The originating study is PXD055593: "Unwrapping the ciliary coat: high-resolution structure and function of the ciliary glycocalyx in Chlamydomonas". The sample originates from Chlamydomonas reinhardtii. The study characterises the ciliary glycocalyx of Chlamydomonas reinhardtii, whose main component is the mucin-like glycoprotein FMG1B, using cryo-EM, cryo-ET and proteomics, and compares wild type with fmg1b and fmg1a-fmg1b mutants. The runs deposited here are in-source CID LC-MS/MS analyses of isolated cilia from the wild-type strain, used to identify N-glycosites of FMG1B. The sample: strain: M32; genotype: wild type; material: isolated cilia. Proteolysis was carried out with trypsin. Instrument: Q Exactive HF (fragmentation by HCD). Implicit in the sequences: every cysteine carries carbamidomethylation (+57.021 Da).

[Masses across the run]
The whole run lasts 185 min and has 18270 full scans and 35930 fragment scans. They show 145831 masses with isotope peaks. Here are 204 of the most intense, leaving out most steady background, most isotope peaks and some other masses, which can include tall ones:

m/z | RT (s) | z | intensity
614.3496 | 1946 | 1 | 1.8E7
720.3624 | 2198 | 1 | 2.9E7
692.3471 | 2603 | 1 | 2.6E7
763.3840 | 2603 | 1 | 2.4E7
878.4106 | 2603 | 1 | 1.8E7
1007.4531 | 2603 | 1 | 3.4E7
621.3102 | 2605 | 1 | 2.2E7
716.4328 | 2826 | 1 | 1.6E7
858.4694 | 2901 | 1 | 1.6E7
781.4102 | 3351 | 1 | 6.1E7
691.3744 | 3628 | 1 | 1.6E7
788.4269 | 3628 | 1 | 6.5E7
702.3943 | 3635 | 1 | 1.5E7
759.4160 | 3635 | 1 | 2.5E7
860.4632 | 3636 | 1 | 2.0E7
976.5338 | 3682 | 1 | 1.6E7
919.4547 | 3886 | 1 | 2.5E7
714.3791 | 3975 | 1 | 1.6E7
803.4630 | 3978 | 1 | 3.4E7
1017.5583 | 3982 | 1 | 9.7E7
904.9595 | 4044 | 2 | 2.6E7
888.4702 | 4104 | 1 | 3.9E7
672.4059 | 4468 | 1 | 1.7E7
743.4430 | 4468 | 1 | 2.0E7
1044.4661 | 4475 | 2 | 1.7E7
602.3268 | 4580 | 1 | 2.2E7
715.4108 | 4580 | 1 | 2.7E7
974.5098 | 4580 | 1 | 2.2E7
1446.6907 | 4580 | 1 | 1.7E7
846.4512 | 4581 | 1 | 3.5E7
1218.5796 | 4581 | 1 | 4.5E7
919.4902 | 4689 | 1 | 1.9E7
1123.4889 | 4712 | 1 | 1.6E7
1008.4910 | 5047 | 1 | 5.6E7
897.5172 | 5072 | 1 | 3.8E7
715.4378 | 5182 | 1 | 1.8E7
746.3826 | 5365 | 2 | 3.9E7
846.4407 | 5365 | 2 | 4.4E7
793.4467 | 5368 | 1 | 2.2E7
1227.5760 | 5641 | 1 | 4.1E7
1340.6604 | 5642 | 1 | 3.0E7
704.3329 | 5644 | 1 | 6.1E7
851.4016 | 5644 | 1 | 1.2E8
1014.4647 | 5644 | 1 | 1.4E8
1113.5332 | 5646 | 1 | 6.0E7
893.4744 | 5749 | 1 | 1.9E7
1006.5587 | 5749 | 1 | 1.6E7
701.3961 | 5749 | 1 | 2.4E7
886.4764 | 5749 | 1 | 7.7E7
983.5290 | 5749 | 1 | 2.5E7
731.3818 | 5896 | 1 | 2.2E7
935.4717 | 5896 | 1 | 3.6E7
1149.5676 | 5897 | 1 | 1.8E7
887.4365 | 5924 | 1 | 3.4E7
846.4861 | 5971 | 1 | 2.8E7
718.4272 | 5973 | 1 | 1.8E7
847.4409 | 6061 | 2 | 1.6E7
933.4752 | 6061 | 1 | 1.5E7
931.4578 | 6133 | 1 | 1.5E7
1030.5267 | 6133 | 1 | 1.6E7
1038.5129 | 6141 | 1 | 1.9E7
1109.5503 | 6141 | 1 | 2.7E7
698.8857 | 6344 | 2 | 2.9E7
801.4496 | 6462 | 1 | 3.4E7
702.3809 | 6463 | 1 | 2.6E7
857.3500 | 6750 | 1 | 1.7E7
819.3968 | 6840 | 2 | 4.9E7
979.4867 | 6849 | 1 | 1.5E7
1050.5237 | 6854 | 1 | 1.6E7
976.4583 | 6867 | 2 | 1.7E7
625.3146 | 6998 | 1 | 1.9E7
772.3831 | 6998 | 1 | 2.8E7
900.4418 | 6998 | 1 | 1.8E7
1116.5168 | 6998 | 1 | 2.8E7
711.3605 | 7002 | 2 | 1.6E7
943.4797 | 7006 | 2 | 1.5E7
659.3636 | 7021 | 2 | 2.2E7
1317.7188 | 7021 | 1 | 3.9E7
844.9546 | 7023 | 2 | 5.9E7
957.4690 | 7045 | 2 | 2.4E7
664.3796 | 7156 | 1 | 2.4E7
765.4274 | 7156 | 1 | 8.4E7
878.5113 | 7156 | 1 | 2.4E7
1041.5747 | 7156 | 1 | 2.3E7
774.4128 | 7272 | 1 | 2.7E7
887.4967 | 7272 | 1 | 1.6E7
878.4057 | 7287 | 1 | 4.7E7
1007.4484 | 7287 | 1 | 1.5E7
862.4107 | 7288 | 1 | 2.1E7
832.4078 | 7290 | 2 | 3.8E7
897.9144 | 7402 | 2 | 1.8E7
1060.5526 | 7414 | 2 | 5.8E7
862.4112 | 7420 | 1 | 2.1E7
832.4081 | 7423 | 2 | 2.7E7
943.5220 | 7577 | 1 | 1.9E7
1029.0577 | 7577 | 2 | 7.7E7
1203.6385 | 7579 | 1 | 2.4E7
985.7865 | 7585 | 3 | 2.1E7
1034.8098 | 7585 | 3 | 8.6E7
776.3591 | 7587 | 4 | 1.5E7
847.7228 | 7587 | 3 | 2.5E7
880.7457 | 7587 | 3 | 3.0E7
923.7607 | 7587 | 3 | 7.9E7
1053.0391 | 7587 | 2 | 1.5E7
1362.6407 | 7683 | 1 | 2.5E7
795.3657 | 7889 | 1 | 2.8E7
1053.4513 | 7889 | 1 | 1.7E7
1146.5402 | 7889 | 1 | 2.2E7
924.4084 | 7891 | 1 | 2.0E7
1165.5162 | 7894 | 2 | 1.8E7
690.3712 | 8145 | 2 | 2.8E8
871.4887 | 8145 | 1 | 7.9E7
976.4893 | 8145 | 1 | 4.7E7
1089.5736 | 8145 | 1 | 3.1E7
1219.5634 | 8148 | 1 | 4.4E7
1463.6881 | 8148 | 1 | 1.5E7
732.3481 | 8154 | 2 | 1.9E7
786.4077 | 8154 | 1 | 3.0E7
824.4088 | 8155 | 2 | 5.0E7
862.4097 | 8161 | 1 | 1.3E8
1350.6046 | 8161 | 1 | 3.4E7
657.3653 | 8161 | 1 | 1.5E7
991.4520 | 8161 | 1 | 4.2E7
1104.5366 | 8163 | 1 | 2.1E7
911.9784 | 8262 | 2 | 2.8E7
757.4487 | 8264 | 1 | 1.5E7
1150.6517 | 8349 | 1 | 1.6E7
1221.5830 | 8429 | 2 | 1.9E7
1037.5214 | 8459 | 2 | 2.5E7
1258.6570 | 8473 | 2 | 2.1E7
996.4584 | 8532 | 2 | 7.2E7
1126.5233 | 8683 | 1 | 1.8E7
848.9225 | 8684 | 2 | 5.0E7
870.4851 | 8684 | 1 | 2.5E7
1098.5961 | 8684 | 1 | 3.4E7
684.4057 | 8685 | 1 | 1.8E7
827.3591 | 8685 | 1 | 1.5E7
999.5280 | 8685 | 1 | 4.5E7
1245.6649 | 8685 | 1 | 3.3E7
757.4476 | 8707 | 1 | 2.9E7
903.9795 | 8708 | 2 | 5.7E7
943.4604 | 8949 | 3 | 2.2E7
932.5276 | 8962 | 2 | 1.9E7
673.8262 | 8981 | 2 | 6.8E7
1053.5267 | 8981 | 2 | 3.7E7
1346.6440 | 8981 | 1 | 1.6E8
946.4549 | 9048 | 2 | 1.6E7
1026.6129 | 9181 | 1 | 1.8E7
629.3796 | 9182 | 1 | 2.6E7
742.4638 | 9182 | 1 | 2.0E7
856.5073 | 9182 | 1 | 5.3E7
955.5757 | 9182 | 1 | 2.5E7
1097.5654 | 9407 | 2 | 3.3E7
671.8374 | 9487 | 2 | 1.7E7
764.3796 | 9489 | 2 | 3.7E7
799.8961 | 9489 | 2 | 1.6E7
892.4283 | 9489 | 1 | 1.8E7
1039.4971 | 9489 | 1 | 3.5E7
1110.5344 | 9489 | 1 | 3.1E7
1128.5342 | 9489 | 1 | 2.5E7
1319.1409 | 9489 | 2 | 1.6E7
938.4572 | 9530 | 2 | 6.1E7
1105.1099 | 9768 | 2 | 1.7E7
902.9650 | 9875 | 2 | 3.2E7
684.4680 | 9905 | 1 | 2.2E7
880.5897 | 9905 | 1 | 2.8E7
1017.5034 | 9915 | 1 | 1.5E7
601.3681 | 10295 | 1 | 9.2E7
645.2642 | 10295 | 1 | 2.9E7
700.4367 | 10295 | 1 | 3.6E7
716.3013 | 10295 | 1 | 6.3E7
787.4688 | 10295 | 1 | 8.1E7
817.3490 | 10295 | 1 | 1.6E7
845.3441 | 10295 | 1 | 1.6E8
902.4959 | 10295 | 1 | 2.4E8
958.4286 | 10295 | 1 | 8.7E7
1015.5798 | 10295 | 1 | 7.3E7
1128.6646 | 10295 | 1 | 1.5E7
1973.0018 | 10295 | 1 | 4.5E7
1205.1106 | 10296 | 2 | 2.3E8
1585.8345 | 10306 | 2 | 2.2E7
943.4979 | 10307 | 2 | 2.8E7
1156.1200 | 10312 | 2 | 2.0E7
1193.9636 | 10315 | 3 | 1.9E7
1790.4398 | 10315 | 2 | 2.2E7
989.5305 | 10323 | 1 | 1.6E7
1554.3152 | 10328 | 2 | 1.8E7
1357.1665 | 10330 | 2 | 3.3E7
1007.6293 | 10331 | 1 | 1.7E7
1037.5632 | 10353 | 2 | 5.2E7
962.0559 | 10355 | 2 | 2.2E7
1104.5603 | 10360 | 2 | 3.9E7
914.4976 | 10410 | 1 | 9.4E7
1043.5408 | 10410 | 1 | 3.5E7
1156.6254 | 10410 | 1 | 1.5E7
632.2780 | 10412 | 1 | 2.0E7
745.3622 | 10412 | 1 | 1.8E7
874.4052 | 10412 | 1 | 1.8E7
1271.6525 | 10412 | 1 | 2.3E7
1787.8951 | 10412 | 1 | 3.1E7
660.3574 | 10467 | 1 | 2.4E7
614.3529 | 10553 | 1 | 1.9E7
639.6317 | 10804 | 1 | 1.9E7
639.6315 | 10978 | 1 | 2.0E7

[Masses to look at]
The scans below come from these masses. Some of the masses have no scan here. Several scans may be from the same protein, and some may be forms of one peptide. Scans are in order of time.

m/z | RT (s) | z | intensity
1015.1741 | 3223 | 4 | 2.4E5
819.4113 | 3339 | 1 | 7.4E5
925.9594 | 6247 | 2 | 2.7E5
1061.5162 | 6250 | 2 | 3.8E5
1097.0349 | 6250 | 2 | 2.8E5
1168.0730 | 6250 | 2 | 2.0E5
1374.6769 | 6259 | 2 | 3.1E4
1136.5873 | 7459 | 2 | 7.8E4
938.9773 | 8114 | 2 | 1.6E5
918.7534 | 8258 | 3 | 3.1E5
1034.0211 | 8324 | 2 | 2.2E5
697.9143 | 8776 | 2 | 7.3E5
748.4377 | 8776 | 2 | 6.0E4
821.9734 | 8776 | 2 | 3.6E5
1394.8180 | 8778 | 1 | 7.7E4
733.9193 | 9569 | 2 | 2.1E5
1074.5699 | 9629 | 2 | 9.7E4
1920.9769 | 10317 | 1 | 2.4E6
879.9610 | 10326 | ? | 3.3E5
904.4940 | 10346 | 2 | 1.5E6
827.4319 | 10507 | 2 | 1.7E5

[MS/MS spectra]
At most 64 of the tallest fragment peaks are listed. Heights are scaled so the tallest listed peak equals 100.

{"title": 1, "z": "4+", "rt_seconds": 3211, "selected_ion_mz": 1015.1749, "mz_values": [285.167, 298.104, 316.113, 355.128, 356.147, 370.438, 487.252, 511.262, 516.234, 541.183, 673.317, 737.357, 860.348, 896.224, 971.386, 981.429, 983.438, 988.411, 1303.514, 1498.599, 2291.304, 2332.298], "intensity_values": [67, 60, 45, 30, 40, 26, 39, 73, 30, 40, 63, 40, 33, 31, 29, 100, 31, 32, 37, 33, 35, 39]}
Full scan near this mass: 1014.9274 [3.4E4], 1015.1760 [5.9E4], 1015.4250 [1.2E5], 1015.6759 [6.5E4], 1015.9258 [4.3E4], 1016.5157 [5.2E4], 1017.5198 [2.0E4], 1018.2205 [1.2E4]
Peptide: AGRPEPEEDEEEEKEEEKEEPEEGEEGEEGEGGEPK isolated at M+1
Match probability: 60%
Matched peaks:
| m/z | ion |
|---|---|
| 285.17 | b3 |
| 298.10 | int. EEG-H2O |
| 316.11 | int. EEG |
| 356.15 | int. EPE |
| 487.25 | y5 |
| 511.26 | b5 |
| 516.23 | int. EEEK |
| 673.32 | y7 |
| 737.36 | b7 |
| 971.39 | y10-NH3 |
| 981.43 | b9 |
| 988.41 | y10 |
| 1303.51 | y13 |

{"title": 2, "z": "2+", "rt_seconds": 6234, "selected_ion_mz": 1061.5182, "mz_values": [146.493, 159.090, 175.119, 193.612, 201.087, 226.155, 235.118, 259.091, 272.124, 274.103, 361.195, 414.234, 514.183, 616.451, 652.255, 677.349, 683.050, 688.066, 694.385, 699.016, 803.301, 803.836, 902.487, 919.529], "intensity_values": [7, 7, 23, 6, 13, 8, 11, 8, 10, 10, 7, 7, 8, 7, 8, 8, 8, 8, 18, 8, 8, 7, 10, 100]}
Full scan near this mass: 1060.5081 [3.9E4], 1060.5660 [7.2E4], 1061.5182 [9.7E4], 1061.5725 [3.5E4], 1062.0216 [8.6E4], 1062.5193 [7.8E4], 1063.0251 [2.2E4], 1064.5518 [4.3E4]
Peptide: AAEESGEEITADPKPHVWR
Match probability: 90%
Matched peaks:
| m/z | ion |
|---|---|
| 159.09 | imm. W |
| 175.12 | y1 |
| 201.09 | int. AE |
| 226.16 | int. PK |
| 235.12 | int. PH |
| 259.09 | int. EE |
| 272.12 | b3 |
| 274.10 | int. ESG |
| 361.20 | y2 |
| 677.35 | y5-NH3 |
| 694.39 | y5 |
| 803.30 | b8 |
| 902.49 | y7-NH3 |
| 919.53 | y7 |

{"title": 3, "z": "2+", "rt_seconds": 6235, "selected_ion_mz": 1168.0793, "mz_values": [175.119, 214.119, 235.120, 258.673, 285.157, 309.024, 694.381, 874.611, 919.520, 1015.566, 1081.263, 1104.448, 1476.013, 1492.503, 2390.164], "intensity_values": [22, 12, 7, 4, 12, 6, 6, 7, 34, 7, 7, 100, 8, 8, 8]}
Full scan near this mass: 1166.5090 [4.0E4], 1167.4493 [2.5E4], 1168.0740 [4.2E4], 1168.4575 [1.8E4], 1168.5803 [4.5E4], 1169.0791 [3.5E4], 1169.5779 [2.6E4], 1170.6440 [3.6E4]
Peptide: AAAAAEESGEEITADPKPHVWR
Match probability: 60%
Matched peaks:
| m/z | ion |
|---|---|
| 175.12 | y1 |
| 214.12 | b3 |
| 285.16 | b4 |
| 694.38 | y5 |

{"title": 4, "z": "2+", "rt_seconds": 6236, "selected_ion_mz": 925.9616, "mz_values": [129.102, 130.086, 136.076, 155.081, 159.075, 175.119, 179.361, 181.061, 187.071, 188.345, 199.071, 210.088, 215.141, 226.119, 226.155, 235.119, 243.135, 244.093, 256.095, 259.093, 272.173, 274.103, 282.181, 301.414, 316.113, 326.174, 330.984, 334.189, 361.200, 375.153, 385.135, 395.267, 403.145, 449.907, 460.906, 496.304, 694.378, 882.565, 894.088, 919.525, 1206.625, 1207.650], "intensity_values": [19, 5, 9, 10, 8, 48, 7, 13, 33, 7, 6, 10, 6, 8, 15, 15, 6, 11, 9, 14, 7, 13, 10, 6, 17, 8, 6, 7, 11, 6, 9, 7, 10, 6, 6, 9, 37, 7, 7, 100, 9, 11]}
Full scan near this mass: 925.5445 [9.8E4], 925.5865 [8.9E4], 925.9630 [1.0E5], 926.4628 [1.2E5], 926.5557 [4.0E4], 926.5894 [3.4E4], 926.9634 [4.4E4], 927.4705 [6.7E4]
Against scan 2, the neutral mass is about 271.11 Da lighter. Shared peaks include scan 2's y1, y2, y5 and y7.
Peptide: ESGEEITADPKPHVWR
Match probability: 90%
Matched peaks:
| m/z | ion |
|---|---|
| 159.08 | int. GE-CO |
| 175.12 | y1 |
| 187.07 | int. GE |
| 199.07 | b2-H2O |
| 215.14 | int. IT |
| 226.16 | int. PK |
| 235.12 | int. PH |
| 243.14 | int. EI |
| 256.10 | b3-H2O |
| 259.09 | int. EE |
| 274.10 | b3 |
| 316.11 | int. GEE |
| 334.19 | int. PHV |
| 361.20 | y2 |
| 375.15 | a4 |
| 385.14 | b4-H2O |
| 403.15 | b4 |
| 694.38 | y5 |
| 919.53 | y7 |
| 1206.63 | y10 |

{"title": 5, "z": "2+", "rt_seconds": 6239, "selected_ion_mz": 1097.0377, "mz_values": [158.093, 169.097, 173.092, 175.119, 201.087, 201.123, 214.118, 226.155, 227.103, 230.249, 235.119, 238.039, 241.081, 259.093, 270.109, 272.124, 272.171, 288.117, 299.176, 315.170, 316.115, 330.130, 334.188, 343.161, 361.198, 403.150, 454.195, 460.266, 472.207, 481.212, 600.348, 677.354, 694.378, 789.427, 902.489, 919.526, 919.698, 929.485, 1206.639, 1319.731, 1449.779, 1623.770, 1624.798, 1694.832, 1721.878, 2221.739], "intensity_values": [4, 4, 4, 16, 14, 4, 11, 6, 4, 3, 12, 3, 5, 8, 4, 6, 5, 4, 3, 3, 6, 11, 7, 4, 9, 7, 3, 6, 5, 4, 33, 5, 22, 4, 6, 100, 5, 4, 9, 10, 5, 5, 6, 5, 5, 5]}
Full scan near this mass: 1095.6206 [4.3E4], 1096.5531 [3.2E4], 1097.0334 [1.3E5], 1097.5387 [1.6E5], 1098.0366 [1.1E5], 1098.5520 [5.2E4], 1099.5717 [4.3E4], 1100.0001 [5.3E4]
Compared with scan 2, this peptide measures about 71.04 Da heavier. The two peak together, so the shorter may have broken off the longer in the ion source. The peaks in common include scan 2's y1, y2, y5 and y7. Moved by the same mass: that scan's b3 to 343.16 (b4 here).
Peptide: AAAEESGEEITADPKPHVWR
Match probability: 99%
Matched peaks:
| m/z | ion |
|---|---|
| 158.09 | y1-NH3 |
| 173.09 | int. TA |
| 175.12 | y1 |
| 201.09 | int. AE |
| 214.12 | b3 |
| 226.16 | int. PK |
| 235.12 | int. PH |
| 241.08 | int. EE-H2O |
| 259.09 | int. EE |
| 270.11 | int. TAD-H2O |
| 272.12 | int. AAE |
| 288.12 | int. TAD |
| 316.12 | int. GEE |
| 330.13 | int. AEE |
| 334.19 | int. PHV |
| 343.16 | b4 |
| 361.20 | y2 |
| 454.20 | b5-H2O |
| 460.27 | y3 |
| 472.21 | b5 |
| 677.35 | y5-NH3 |
| 694.38 | y5 |
| 919.53 | y7 |
| 1206.64 | y10 |
| 1319.73 | y11 |

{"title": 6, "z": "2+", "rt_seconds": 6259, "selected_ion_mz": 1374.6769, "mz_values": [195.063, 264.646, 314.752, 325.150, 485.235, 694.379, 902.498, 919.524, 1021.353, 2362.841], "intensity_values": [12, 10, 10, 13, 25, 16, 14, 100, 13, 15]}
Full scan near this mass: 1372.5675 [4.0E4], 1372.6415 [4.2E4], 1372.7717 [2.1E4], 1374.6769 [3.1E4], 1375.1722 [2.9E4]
Peptide: AAEAAAAAAAEESGEEITADPKPHVWR
Match probability: 60%
Matched peaks:
| m/z | ion |
|---|---|
| 325.15 | b4-H2O |
| 485.24 | b6 |
| 694.38 | y5 |
| 902.50 | y7-NH3 |
| 919.52 | y7 |

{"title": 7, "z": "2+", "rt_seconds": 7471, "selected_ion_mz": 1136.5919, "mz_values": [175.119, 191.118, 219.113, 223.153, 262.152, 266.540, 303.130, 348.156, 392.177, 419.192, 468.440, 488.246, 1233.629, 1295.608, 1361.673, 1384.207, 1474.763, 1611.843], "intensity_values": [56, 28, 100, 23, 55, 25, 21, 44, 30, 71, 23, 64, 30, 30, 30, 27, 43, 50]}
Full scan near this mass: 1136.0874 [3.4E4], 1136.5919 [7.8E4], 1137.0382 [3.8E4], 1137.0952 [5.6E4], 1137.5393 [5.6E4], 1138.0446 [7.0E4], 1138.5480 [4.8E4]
Peptide: FAEAIQHLQYQLQNVPESR isolated at M+1
Match probability: 99%
Matched peaks:
| m/z | ion |
|---|---|
| 175.12 | y1 |
| 191.12 | a2 |
| 219.11 | b2 |
| 262.15 | y2 |
| 348.16 | b3 |
| 419.19 | b4 |
| 488.25 | y4 |
| 1233.63 | y10 |
| 1361.67 | y11 |
| 1474.76 | y12 |
| 1611.84 | y13 |

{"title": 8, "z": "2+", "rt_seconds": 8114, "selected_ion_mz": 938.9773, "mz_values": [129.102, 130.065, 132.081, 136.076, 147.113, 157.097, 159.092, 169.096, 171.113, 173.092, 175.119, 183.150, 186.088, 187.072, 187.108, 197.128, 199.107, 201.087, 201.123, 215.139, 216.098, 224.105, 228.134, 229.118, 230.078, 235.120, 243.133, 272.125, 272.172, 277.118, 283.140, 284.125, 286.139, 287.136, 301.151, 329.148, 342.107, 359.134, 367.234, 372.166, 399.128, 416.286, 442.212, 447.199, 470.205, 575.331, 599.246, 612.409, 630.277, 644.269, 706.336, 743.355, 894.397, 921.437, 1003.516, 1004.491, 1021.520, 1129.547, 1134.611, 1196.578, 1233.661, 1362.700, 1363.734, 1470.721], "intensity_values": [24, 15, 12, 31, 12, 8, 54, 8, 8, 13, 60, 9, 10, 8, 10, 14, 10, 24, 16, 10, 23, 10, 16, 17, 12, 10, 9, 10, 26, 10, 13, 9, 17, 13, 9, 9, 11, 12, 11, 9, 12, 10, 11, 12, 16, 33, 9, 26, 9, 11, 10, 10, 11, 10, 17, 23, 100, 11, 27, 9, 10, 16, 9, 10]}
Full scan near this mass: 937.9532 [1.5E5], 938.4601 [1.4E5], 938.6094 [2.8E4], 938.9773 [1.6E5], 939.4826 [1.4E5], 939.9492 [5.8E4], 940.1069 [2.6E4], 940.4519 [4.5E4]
Peptide: WGDGVEVLPPHDTWLR
Match probability: 90%
Matched peaks:
| m/z | ion |
|---|---|
| 159.09 | imm. W |
| 175.12 | y1 |
| 230.08 | int. GDG |
| 272.13 | int. DGV |
| 286.14 | int. GVE |
| 329.15 | int. GDGV |
| 359.13 | b3 |
| 447.20 | int. PPHD |
| 575.33 | y4 |
| 644.27 | b6 |
| 1003.52 | y8-H2O |
| 1004.49 | y8-NH3 |
| 1021.52 | y8 |
| 1134.61 | y9 |
| 1233.66 | y10 |
| 1362.70 | y11 |

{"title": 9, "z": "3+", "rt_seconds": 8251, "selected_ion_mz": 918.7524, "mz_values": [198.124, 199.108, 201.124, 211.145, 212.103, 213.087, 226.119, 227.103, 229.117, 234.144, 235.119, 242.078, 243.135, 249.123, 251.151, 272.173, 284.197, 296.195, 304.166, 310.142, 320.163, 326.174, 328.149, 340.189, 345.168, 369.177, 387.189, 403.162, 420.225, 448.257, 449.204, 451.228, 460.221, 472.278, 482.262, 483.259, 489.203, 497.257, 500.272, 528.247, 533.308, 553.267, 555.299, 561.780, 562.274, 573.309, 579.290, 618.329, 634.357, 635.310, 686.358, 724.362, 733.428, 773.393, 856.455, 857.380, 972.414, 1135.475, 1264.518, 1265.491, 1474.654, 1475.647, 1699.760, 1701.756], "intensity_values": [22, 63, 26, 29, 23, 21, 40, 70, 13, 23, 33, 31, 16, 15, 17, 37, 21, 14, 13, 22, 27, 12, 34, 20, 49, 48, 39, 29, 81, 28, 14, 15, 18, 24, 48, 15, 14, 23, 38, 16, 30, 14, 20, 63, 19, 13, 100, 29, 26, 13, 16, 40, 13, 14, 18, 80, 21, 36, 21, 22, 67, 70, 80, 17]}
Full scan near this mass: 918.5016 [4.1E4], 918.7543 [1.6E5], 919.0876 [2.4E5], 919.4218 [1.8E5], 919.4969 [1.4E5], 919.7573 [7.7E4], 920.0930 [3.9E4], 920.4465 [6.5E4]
Peptide: GSDPETFALHPQPLEYDYDQFER
Match probability: 90%
Matched peaks:
| m/z | ion |
|---|---|
| 226.12 | y3²⁺ |
| 242.08 | b3-H2O |
| 304.17 | y2 |
| 310.14 | int. PET-H2O |
| 320.16 | int. TFA |
| 328.15 | int. PET |
| 340.19 | int. PLE |
| 449.20 | int. ETFA |
| 451.23 | y3 |
| 528.25 | b10²⁺ |
| 579.29 | y4 |
| 857.38 | y6 |
| 972.41 | y7 |
| 1135.48 | y8 |
| 1264.52 | y9 |
| 1474.65 | y11 |
| 1475.65 | y11 isotope |
| 1699.76 | y13 |

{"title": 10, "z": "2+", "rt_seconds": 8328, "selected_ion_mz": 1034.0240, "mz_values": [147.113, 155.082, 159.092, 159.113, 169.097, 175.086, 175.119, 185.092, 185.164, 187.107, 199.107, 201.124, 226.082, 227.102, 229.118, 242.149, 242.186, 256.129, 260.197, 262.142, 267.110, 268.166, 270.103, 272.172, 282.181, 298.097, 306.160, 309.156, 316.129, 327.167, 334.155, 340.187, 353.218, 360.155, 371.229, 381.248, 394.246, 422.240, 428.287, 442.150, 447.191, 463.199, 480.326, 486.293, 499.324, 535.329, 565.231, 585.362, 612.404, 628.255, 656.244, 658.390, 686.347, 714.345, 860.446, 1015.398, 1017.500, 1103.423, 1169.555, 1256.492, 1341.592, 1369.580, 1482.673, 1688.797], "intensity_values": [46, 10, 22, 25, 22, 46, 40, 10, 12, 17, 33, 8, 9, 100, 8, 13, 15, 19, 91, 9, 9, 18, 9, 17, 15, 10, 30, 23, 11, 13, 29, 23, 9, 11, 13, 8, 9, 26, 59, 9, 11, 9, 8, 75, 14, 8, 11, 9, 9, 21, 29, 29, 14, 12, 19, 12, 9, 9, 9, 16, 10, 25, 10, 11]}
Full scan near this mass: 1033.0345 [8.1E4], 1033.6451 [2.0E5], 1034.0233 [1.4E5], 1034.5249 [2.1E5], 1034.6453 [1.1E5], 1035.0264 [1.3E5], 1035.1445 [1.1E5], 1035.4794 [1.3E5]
Peptide: SVGDCHPFDSPGLIVPELK
Match probability: 99%
Matched peaks:
| m/z | ion |
|---|---|
| 147.11 | y1 |
| 159.11 | a2 |
| 169.10 | b2-H2O |
| 187.11 | b2 |
| 242.19 | y2-H2O |
| 260.20 | y2 |
| 268.17 | int. PGL |
| 340.19 | int. PEL |
| 360.16 | int. PFD |
| 371.23 | y3-H2O |
| 381.25 | int. PGLI |
| 486.29 | y4 |
| 585.36 | y5 |
| 628.26 | a6 |
| 656.24 | b6 |
| 1015.40 | b9 |
| 1256.49 | b12 |
| 1341.59 | a13 |
| 1369.58 | b13 |
| 1482.67 | b14 |
Looks chimeric with: FWEVVSDEHGIDPTGTYHGDSDLQLER (3+, m/z 1034.81): y1 175.12, b2 334.16, b3 463.20, y5 658.39, y7 860.45, y10 1169.56, y15 1688.80

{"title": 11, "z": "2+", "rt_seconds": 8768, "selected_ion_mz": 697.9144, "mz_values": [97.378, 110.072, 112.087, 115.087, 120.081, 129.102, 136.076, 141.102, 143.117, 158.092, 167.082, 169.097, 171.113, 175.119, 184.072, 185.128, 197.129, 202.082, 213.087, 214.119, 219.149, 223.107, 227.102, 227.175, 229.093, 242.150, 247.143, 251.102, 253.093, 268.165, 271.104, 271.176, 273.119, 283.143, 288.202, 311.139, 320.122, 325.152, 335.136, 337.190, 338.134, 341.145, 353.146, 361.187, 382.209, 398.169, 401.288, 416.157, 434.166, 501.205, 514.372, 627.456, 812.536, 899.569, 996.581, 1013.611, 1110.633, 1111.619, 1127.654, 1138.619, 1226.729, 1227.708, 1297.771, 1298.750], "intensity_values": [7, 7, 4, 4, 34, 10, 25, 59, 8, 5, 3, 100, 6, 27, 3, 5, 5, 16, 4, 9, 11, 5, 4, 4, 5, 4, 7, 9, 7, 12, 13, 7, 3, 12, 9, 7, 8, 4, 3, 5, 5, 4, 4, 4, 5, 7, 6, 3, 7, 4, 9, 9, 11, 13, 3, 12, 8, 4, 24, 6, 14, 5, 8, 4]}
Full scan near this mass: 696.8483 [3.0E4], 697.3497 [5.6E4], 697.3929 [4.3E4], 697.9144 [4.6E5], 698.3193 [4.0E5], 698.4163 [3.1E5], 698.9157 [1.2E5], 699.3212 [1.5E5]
Peptide: PAVNNSNALLLLR
Match probability: 99%
Matched peaks:
| m/z | ion |
|---|---|
| 112.09 | imm. R-NH3 |
| 141.10 | a2 |
| 143.12 | int. AV-CO |
| 158.09 | y1-NH3 |
| 169.10 | b2 |
| 171.11 | int. AV |
| 175.12 | y1 |
| 184.07 | int. NS-H2O |
| 185.13 | int. AL |
| 202.08 | int. NS |
| 214.12 | int. VN |
| 227.18 | int. LL |
| 229.09 | int. NN |
| 268.17 | b3 |
| 271.18 | y2-NH3 |
| 273.12 | int. SNA |
| 288.20 | y2 |
| 382.21 | b4 |
| 401.29 | y3 |
| 514.37 | y4 |
| 627.46 | y5 |
| 812.54 | y7 |
| 899.57 | y8 |
| 996.58 | y9-NH3 |
| 1013.61 | y9 |
| 1110.63 | y10-NH3 |
| 1127.65 | y10 |
| 1226.73 | y11 |
| 1297.77 | y12 |

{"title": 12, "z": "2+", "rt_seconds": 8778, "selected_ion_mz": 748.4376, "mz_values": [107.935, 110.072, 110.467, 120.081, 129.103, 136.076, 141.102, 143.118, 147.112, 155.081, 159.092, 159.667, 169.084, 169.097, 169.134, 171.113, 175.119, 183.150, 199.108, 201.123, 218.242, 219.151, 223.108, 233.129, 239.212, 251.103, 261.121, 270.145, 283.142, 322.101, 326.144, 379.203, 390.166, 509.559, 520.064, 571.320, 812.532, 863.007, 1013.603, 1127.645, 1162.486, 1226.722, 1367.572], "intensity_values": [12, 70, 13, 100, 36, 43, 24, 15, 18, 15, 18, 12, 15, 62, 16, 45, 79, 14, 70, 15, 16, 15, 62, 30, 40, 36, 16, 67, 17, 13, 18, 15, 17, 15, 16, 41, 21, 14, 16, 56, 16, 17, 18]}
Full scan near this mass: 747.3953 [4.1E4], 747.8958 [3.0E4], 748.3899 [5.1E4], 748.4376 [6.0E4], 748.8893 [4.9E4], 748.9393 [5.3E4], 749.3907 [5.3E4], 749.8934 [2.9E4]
Against scan 11, the neutral mass is about 101.05 Da heavier. The two peak together, so the shorter may have broken off the longer in the ion source. Shared peaks include scan 11's y1, y7, y9, y10 and y11. Moved by the same mass: that scan's b2 to 270.15 (b3 here).
Peptide: TPAVNNSNALLLLR
Match probability: 90%
Matched peaks:
| m/z | ion |
|---|---|
| 171.11 | a2 |
| 175.12 | y1 |
| 199.11 | b2 |
| 270.15 | b3 |
| 812.53 | y7 |
| 1013.60 | y9 |
| 1127.65 | y10 |
| 1226.72 | y11 |

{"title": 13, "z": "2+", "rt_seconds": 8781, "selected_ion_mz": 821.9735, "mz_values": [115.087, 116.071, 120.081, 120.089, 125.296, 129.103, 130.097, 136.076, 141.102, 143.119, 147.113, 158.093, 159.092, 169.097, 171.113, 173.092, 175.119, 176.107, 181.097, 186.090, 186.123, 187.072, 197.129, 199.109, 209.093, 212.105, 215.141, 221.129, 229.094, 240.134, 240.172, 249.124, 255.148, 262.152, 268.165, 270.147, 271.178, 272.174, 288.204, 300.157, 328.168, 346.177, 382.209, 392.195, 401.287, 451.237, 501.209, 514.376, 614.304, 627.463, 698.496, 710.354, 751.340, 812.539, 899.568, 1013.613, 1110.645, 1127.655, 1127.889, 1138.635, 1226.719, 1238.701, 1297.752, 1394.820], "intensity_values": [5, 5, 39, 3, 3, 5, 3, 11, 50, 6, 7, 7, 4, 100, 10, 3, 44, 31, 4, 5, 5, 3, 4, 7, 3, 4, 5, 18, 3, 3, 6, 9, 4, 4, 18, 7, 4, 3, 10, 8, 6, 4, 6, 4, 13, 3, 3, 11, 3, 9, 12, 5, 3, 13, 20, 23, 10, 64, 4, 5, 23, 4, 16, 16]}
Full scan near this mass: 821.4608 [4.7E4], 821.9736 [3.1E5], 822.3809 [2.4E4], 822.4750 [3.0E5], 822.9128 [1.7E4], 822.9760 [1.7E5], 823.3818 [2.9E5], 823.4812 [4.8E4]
Relative to scan 12, the neutral mass is about 147.07 Da heavier. The two peak together, so the shorter may have broken off the longer in the ion source. Shared peaks include that scan's y1, y7, y9, y10 and y11. Shifted by that mass: scan 12's b2 to 346.18 (b3 here).
Peptide: FTPAVNNSNALLLLR
Match probability: 99%
Matched peaks:
| m/z | ion |
|---|---|
| 120.08 | imm. F |
| 141.10 | int. PA-CO |
| 143.12 | int. AV-CO |
| 158.09 | y1-NH3 |
| 169.10 | int. PA |
| 171.11 | int. AV |
| 175.12 | y1 |
| 181.10 | int. TP-H2O |
| 199.11 | int. TP |
| 221.13 | a2 |
| 229.09 | int. NN |
| 249.12 | b2 |
| 268.17 | int. PAV |
| 270.15 | int. TPA |
| 271.18 | y2-NH3 |
| 288.20 | y2 |
| 328.17 | b3-H2O |
| 346.18 | b3 |
| 382.21 | int. PAVN |
| 401.29 | y3 |
| 514.38 | y4 |
| 627.46 | y5 |
| 698.50 | y6 |
| 812.54 | y7 |
| 899.57 | y8 |
| 1013.61 | y9 |
| 1127.66 | y10 |
| 1226.72 | y11 |
| 1297.75 | y12 |
| 1394.82 | y13 |

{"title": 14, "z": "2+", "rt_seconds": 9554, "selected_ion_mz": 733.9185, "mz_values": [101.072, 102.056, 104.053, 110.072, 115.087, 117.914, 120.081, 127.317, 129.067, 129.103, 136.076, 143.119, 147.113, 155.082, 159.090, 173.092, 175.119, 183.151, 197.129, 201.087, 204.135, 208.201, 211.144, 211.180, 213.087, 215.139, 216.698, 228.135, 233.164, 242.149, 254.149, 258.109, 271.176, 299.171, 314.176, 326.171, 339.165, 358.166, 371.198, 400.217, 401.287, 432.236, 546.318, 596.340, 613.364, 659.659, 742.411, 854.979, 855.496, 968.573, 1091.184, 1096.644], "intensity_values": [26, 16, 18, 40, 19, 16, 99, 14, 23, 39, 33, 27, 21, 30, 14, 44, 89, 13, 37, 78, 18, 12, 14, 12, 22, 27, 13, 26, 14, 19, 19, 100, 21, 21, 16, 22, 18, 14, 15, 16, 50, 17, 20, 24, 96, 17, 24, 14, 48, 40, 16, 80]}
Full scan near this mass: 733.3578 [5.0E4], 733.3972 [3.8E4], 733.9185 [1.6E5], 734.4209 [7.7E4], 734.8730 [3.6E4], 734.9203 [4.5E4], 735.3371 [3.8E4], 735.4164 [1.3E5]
Peptide: AEGLGALIEPDLLR
Match probability: 99%
Matched peaks:
| m/z | ion |
|---|---|
| 101.07 | int. GA-CO |
| 102.06 | imm. E |
| 129.07 | int. GA |
| 173.09 | a2 |
| 175.12 | y1 |
| 201.09 | b2 |
| 213.09 | int. PD |
| 228.14 | int. GLG |
| 242.15 | int. LGA |
| 258.11 | b3 |
| 271.18 | y2-NH3 |
| 299.17 | int. GLGA |
| 326.17 | int. PDL |
| 371.20 | b4 |
| 401.29 | y3 |
| 596.34 | y5-NH3 |
| 613.36 | y5 |
| 742.41 | y6 |
| 855.50 | y7 |
| 968.57 | y8 |
| 1096.64 | y10 |

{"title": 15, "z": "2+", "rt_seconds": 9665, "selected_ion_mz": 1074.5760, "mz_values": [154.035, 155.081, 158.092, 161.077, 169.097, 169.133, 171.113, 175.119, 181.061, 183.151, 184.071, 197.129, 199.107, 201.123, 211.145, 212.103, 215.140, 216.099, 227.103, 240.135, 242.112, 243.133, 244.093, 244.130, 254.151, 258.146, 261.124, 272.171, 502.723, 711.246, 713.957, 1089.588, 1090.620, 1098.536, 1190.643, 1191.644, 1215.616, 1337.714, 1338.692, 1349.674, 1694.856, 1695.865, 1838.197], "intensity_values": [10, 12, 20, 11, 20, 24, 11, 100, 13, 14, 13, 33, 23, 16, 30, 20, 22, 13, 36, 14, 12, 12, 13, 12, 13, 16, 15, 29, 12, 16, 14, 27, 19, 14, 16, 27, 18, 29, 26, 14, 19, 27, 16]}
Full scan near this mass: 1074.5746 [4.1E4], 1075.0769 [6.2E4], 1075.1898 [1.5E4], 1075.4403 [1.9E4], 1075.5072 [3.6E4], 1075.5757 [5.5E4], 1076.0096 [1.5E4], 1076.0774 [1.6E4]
Peptide: PEKVDEIFTGVATAETTLAR
Match probability: 90%
Matched peaks:
| m/z | ion |
|---|---|
| 158.09 | y1-NH3 |
| 175.12 | y1 |
| 199.11 | a2 |
| 227.10 | b2 |
| 240.14 | int. TGV-H2O |
| 244.13 | int. ATA |
| 258.15 | int. TGV |
| 1089.59 | y11 |
| 1098.54 | b10-H2O |
| 1190.64 | y12 |
| 1215.62 | b11 |
| 1337.71 | y13 |
| 1694.86 | y16 |
| 1695.87 | y16 isotope |

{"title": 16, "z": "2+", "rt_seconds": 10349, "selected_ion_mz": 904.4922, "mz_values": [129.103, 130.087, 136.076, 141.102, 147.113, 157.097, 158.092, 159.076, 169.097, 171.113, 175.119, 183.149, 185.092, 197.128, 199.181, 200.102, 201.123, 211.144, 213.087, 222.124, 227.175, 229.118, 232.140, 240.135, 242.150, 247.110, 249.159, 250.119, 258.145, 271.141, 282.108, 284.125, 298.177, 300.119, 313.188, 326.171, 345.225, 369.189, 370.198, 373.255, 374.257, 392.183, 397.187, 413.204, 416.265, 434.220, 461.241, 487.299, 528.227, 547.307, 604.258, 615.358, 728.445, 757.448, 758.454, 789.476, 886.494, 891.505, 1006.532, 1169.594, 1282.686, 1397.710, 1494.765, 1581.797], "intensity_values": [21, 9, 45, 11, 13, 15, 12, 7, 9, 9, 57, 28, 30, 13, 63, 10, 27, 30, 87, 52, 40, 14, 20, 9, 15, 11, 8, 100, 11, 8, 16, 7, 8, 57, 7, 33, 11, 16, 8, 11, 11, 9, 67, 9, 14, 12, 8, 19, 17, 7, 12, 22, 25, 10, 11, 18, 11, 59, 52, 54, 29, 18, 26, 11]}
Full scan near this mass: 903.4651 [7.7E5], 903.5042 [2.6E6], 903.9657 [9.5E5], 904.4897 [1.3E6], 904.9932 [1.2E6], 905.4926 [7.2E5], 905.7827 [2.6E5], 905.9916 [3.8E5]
Peptide: LLSPDLYDYLQAAIGR
Match probability: 99%
Matched peaks:
| m/z | ion |
|---|---|
| 136.08 | imm. Y |
| 158.09 | y1-NH3 |
| 175.12 | y1 |
| 199.18 | a2 |
| 227.18 | b2 |
| 232.14 | y2 |
| 242.15 | int. AIG |
| 271.14 | int. QAA |
| 282.11 | int. SPD-H2O |
| 298.18 | int. LSP |
| 300.12 | int. SPD |
| 313.19 | int. LQA |
| 326.17 | int. PDL |
| 345.23 | y3 |
| 392.18 | int. DLY |
| 413.20 | int. LSPD |
| 416.27 | y4 |
| 487.30 | y5 |
| 604.26 | int. PDLYD |
| 615.36 | y6 |
| 728.45 | y7 |
| 891.51 | y8 |
| 1006.53 | y9 |
| 1169.59 | y10 |
| 1282.69 | y11 |
| 1397.71 | y12 |
| 1494.77 | y13 |
| 1581.80 | y14 |

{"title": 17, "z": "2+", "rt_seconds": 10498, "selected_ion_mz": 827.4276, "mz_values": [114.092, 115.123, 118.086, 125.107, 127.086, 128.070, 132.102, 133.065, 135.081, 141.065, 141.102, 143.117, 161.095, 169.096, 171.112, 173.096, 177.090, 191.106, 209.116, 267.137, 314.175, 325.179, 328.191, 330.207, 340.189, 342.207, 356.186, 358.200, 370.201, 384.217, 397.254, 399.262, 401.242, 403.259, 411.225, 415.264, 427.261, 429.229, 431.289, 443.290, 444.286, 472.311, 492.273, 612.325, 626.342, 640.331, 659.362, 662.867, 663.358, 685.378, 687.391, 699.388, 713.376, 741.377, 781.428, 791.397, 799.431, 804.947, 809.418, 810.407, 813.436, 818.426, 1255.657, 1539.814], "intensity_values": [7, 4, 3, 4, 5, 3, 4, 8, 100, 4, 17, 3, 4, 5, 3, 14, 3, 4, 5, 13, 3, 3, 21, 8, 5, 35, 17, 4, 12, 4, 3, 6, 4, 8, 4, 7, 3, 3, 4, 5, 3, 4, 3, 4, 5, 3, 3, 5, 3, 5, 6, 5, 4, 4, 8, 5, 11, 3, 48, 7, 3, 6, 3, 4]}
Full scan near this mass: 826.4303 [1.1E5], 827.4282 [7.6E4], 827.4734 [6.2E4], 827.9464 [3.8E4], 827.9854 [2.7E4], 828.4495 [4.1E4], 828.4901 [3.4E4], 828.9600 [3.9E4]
Peptide: IDLSWTFWPPPPPT
Match probability: 30%
Runners-up: GGGGGGGGRPQTGGGRGRR (prob. 20%)
More than one sequence is compatible with the scan.
Matched peaks (best match):
| m/z | ion |
|---|---|
| 314.18 | y3 |
| 342.21 | b3 |
| 401.24 | a4 |
| 411.23 | y4 |
| 429.23 | b4 |
| 791.40 | y7 |
| 818.43 | parent-H2O²⁺ |

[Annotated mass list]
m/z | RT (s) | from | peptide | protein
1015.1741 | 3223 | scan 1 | AGRPEPEEDEEEEKEEEKEEPEEGEEGEEGEGGEPK isolated at M+1 (uncertain) | RSP1, if the peptide is right
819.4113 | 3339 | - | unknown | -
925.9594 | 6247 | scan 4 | ESGEEITADPKPHVWR | RSP1
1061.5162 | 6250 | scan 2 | AAEESGEEITADPKPHVWR | RSP1
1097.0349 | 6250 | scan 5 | AAAEESGEEITADPKPHVWR | RSP1
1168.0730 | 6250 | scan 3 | AAAAAEESGEEITADPKPHVWR (uncertain) | RSP1, if the peptide is right
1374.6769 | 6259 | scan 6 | AAEAAAAAAAEESGEEITADPKPHVWR (uncertain) | RSP1, if the peptide is right
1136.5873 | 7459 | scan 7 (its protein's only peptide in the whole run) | FAEAIQHLQYQLQNVPESR isolated at M+1 | Uncharacterized protein (A8ITN7) (rests on one peptide)
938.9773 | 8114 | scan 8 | WGDGVEVLPPHDTWLR | Uncharacterized protein (A0A2K3CX87)
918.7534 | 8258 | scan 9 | GSDPETFALHPQPLEYDYDQFER | Uncharacterized protein (A0A2K3CX87)
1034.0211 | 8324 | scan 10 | SVGDCHPFDSPGLIVPELK | RSP1
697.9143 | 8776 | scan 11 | PAVNNSNALLLLR | Uncharacterized protein (A0A2K3CX87)
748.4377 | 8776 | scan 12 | TPAVNNSNALLLLR | Uncharacterized protein (A0A2K3CX87)
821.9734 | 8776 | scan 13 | FTPAVNNSNALLLLR | Uncharacterized protein (A0A2K3CX87)
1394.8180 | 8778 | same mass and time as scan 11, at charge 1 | PAVNNSNALLLLR | Uncharacterized protein (A0A2K3CX87)
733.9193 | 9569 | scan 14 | AEGLGALIEPDLLR | Uncharacterized protein (A0A2K3CX87)
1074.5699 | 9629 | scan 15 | PEKVDEIFTGVATAETTLAR | Uncharacterized protein (A0A2K3CX87)
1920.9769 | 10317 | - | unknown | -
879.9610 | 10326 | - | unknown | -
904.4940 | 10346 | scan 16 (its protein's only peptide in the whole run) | LLSPDLYDYLQAAIGR | Uncharacterized protein (A8ITN7) (rests on one peptide)
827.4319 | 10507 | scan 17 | IDLSWTFWPPPPPT (only a guess) | RSP1, if the peptide is right

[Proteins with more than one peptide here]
- Scans 2, 4, 5 and 10: 4 peptides of Flagellar radial spoke protein 1 (RSP1, Q27YU0). These scans cover residues 167-185 and 507-526 of its 814 residues. Scans 1, 3, 6 and 17 may belong here too.
- Scans 7 and 16: 2 peptides of Uncharacterized protein (CHLRE_07g342200v5, A8ITN7). These scans cover residues 29-47 and 344-359 of its 647 residues.
- Scans 8, 9, 11, 12, 13, 14 and 15: 7 peptides of Uncharacterized protein (CHLRE_14g611100v5, A0A2K3CX87). These scans cover residues 102-117, 123-136, 206-225, 293-307 and 378-400 of its 479 residues.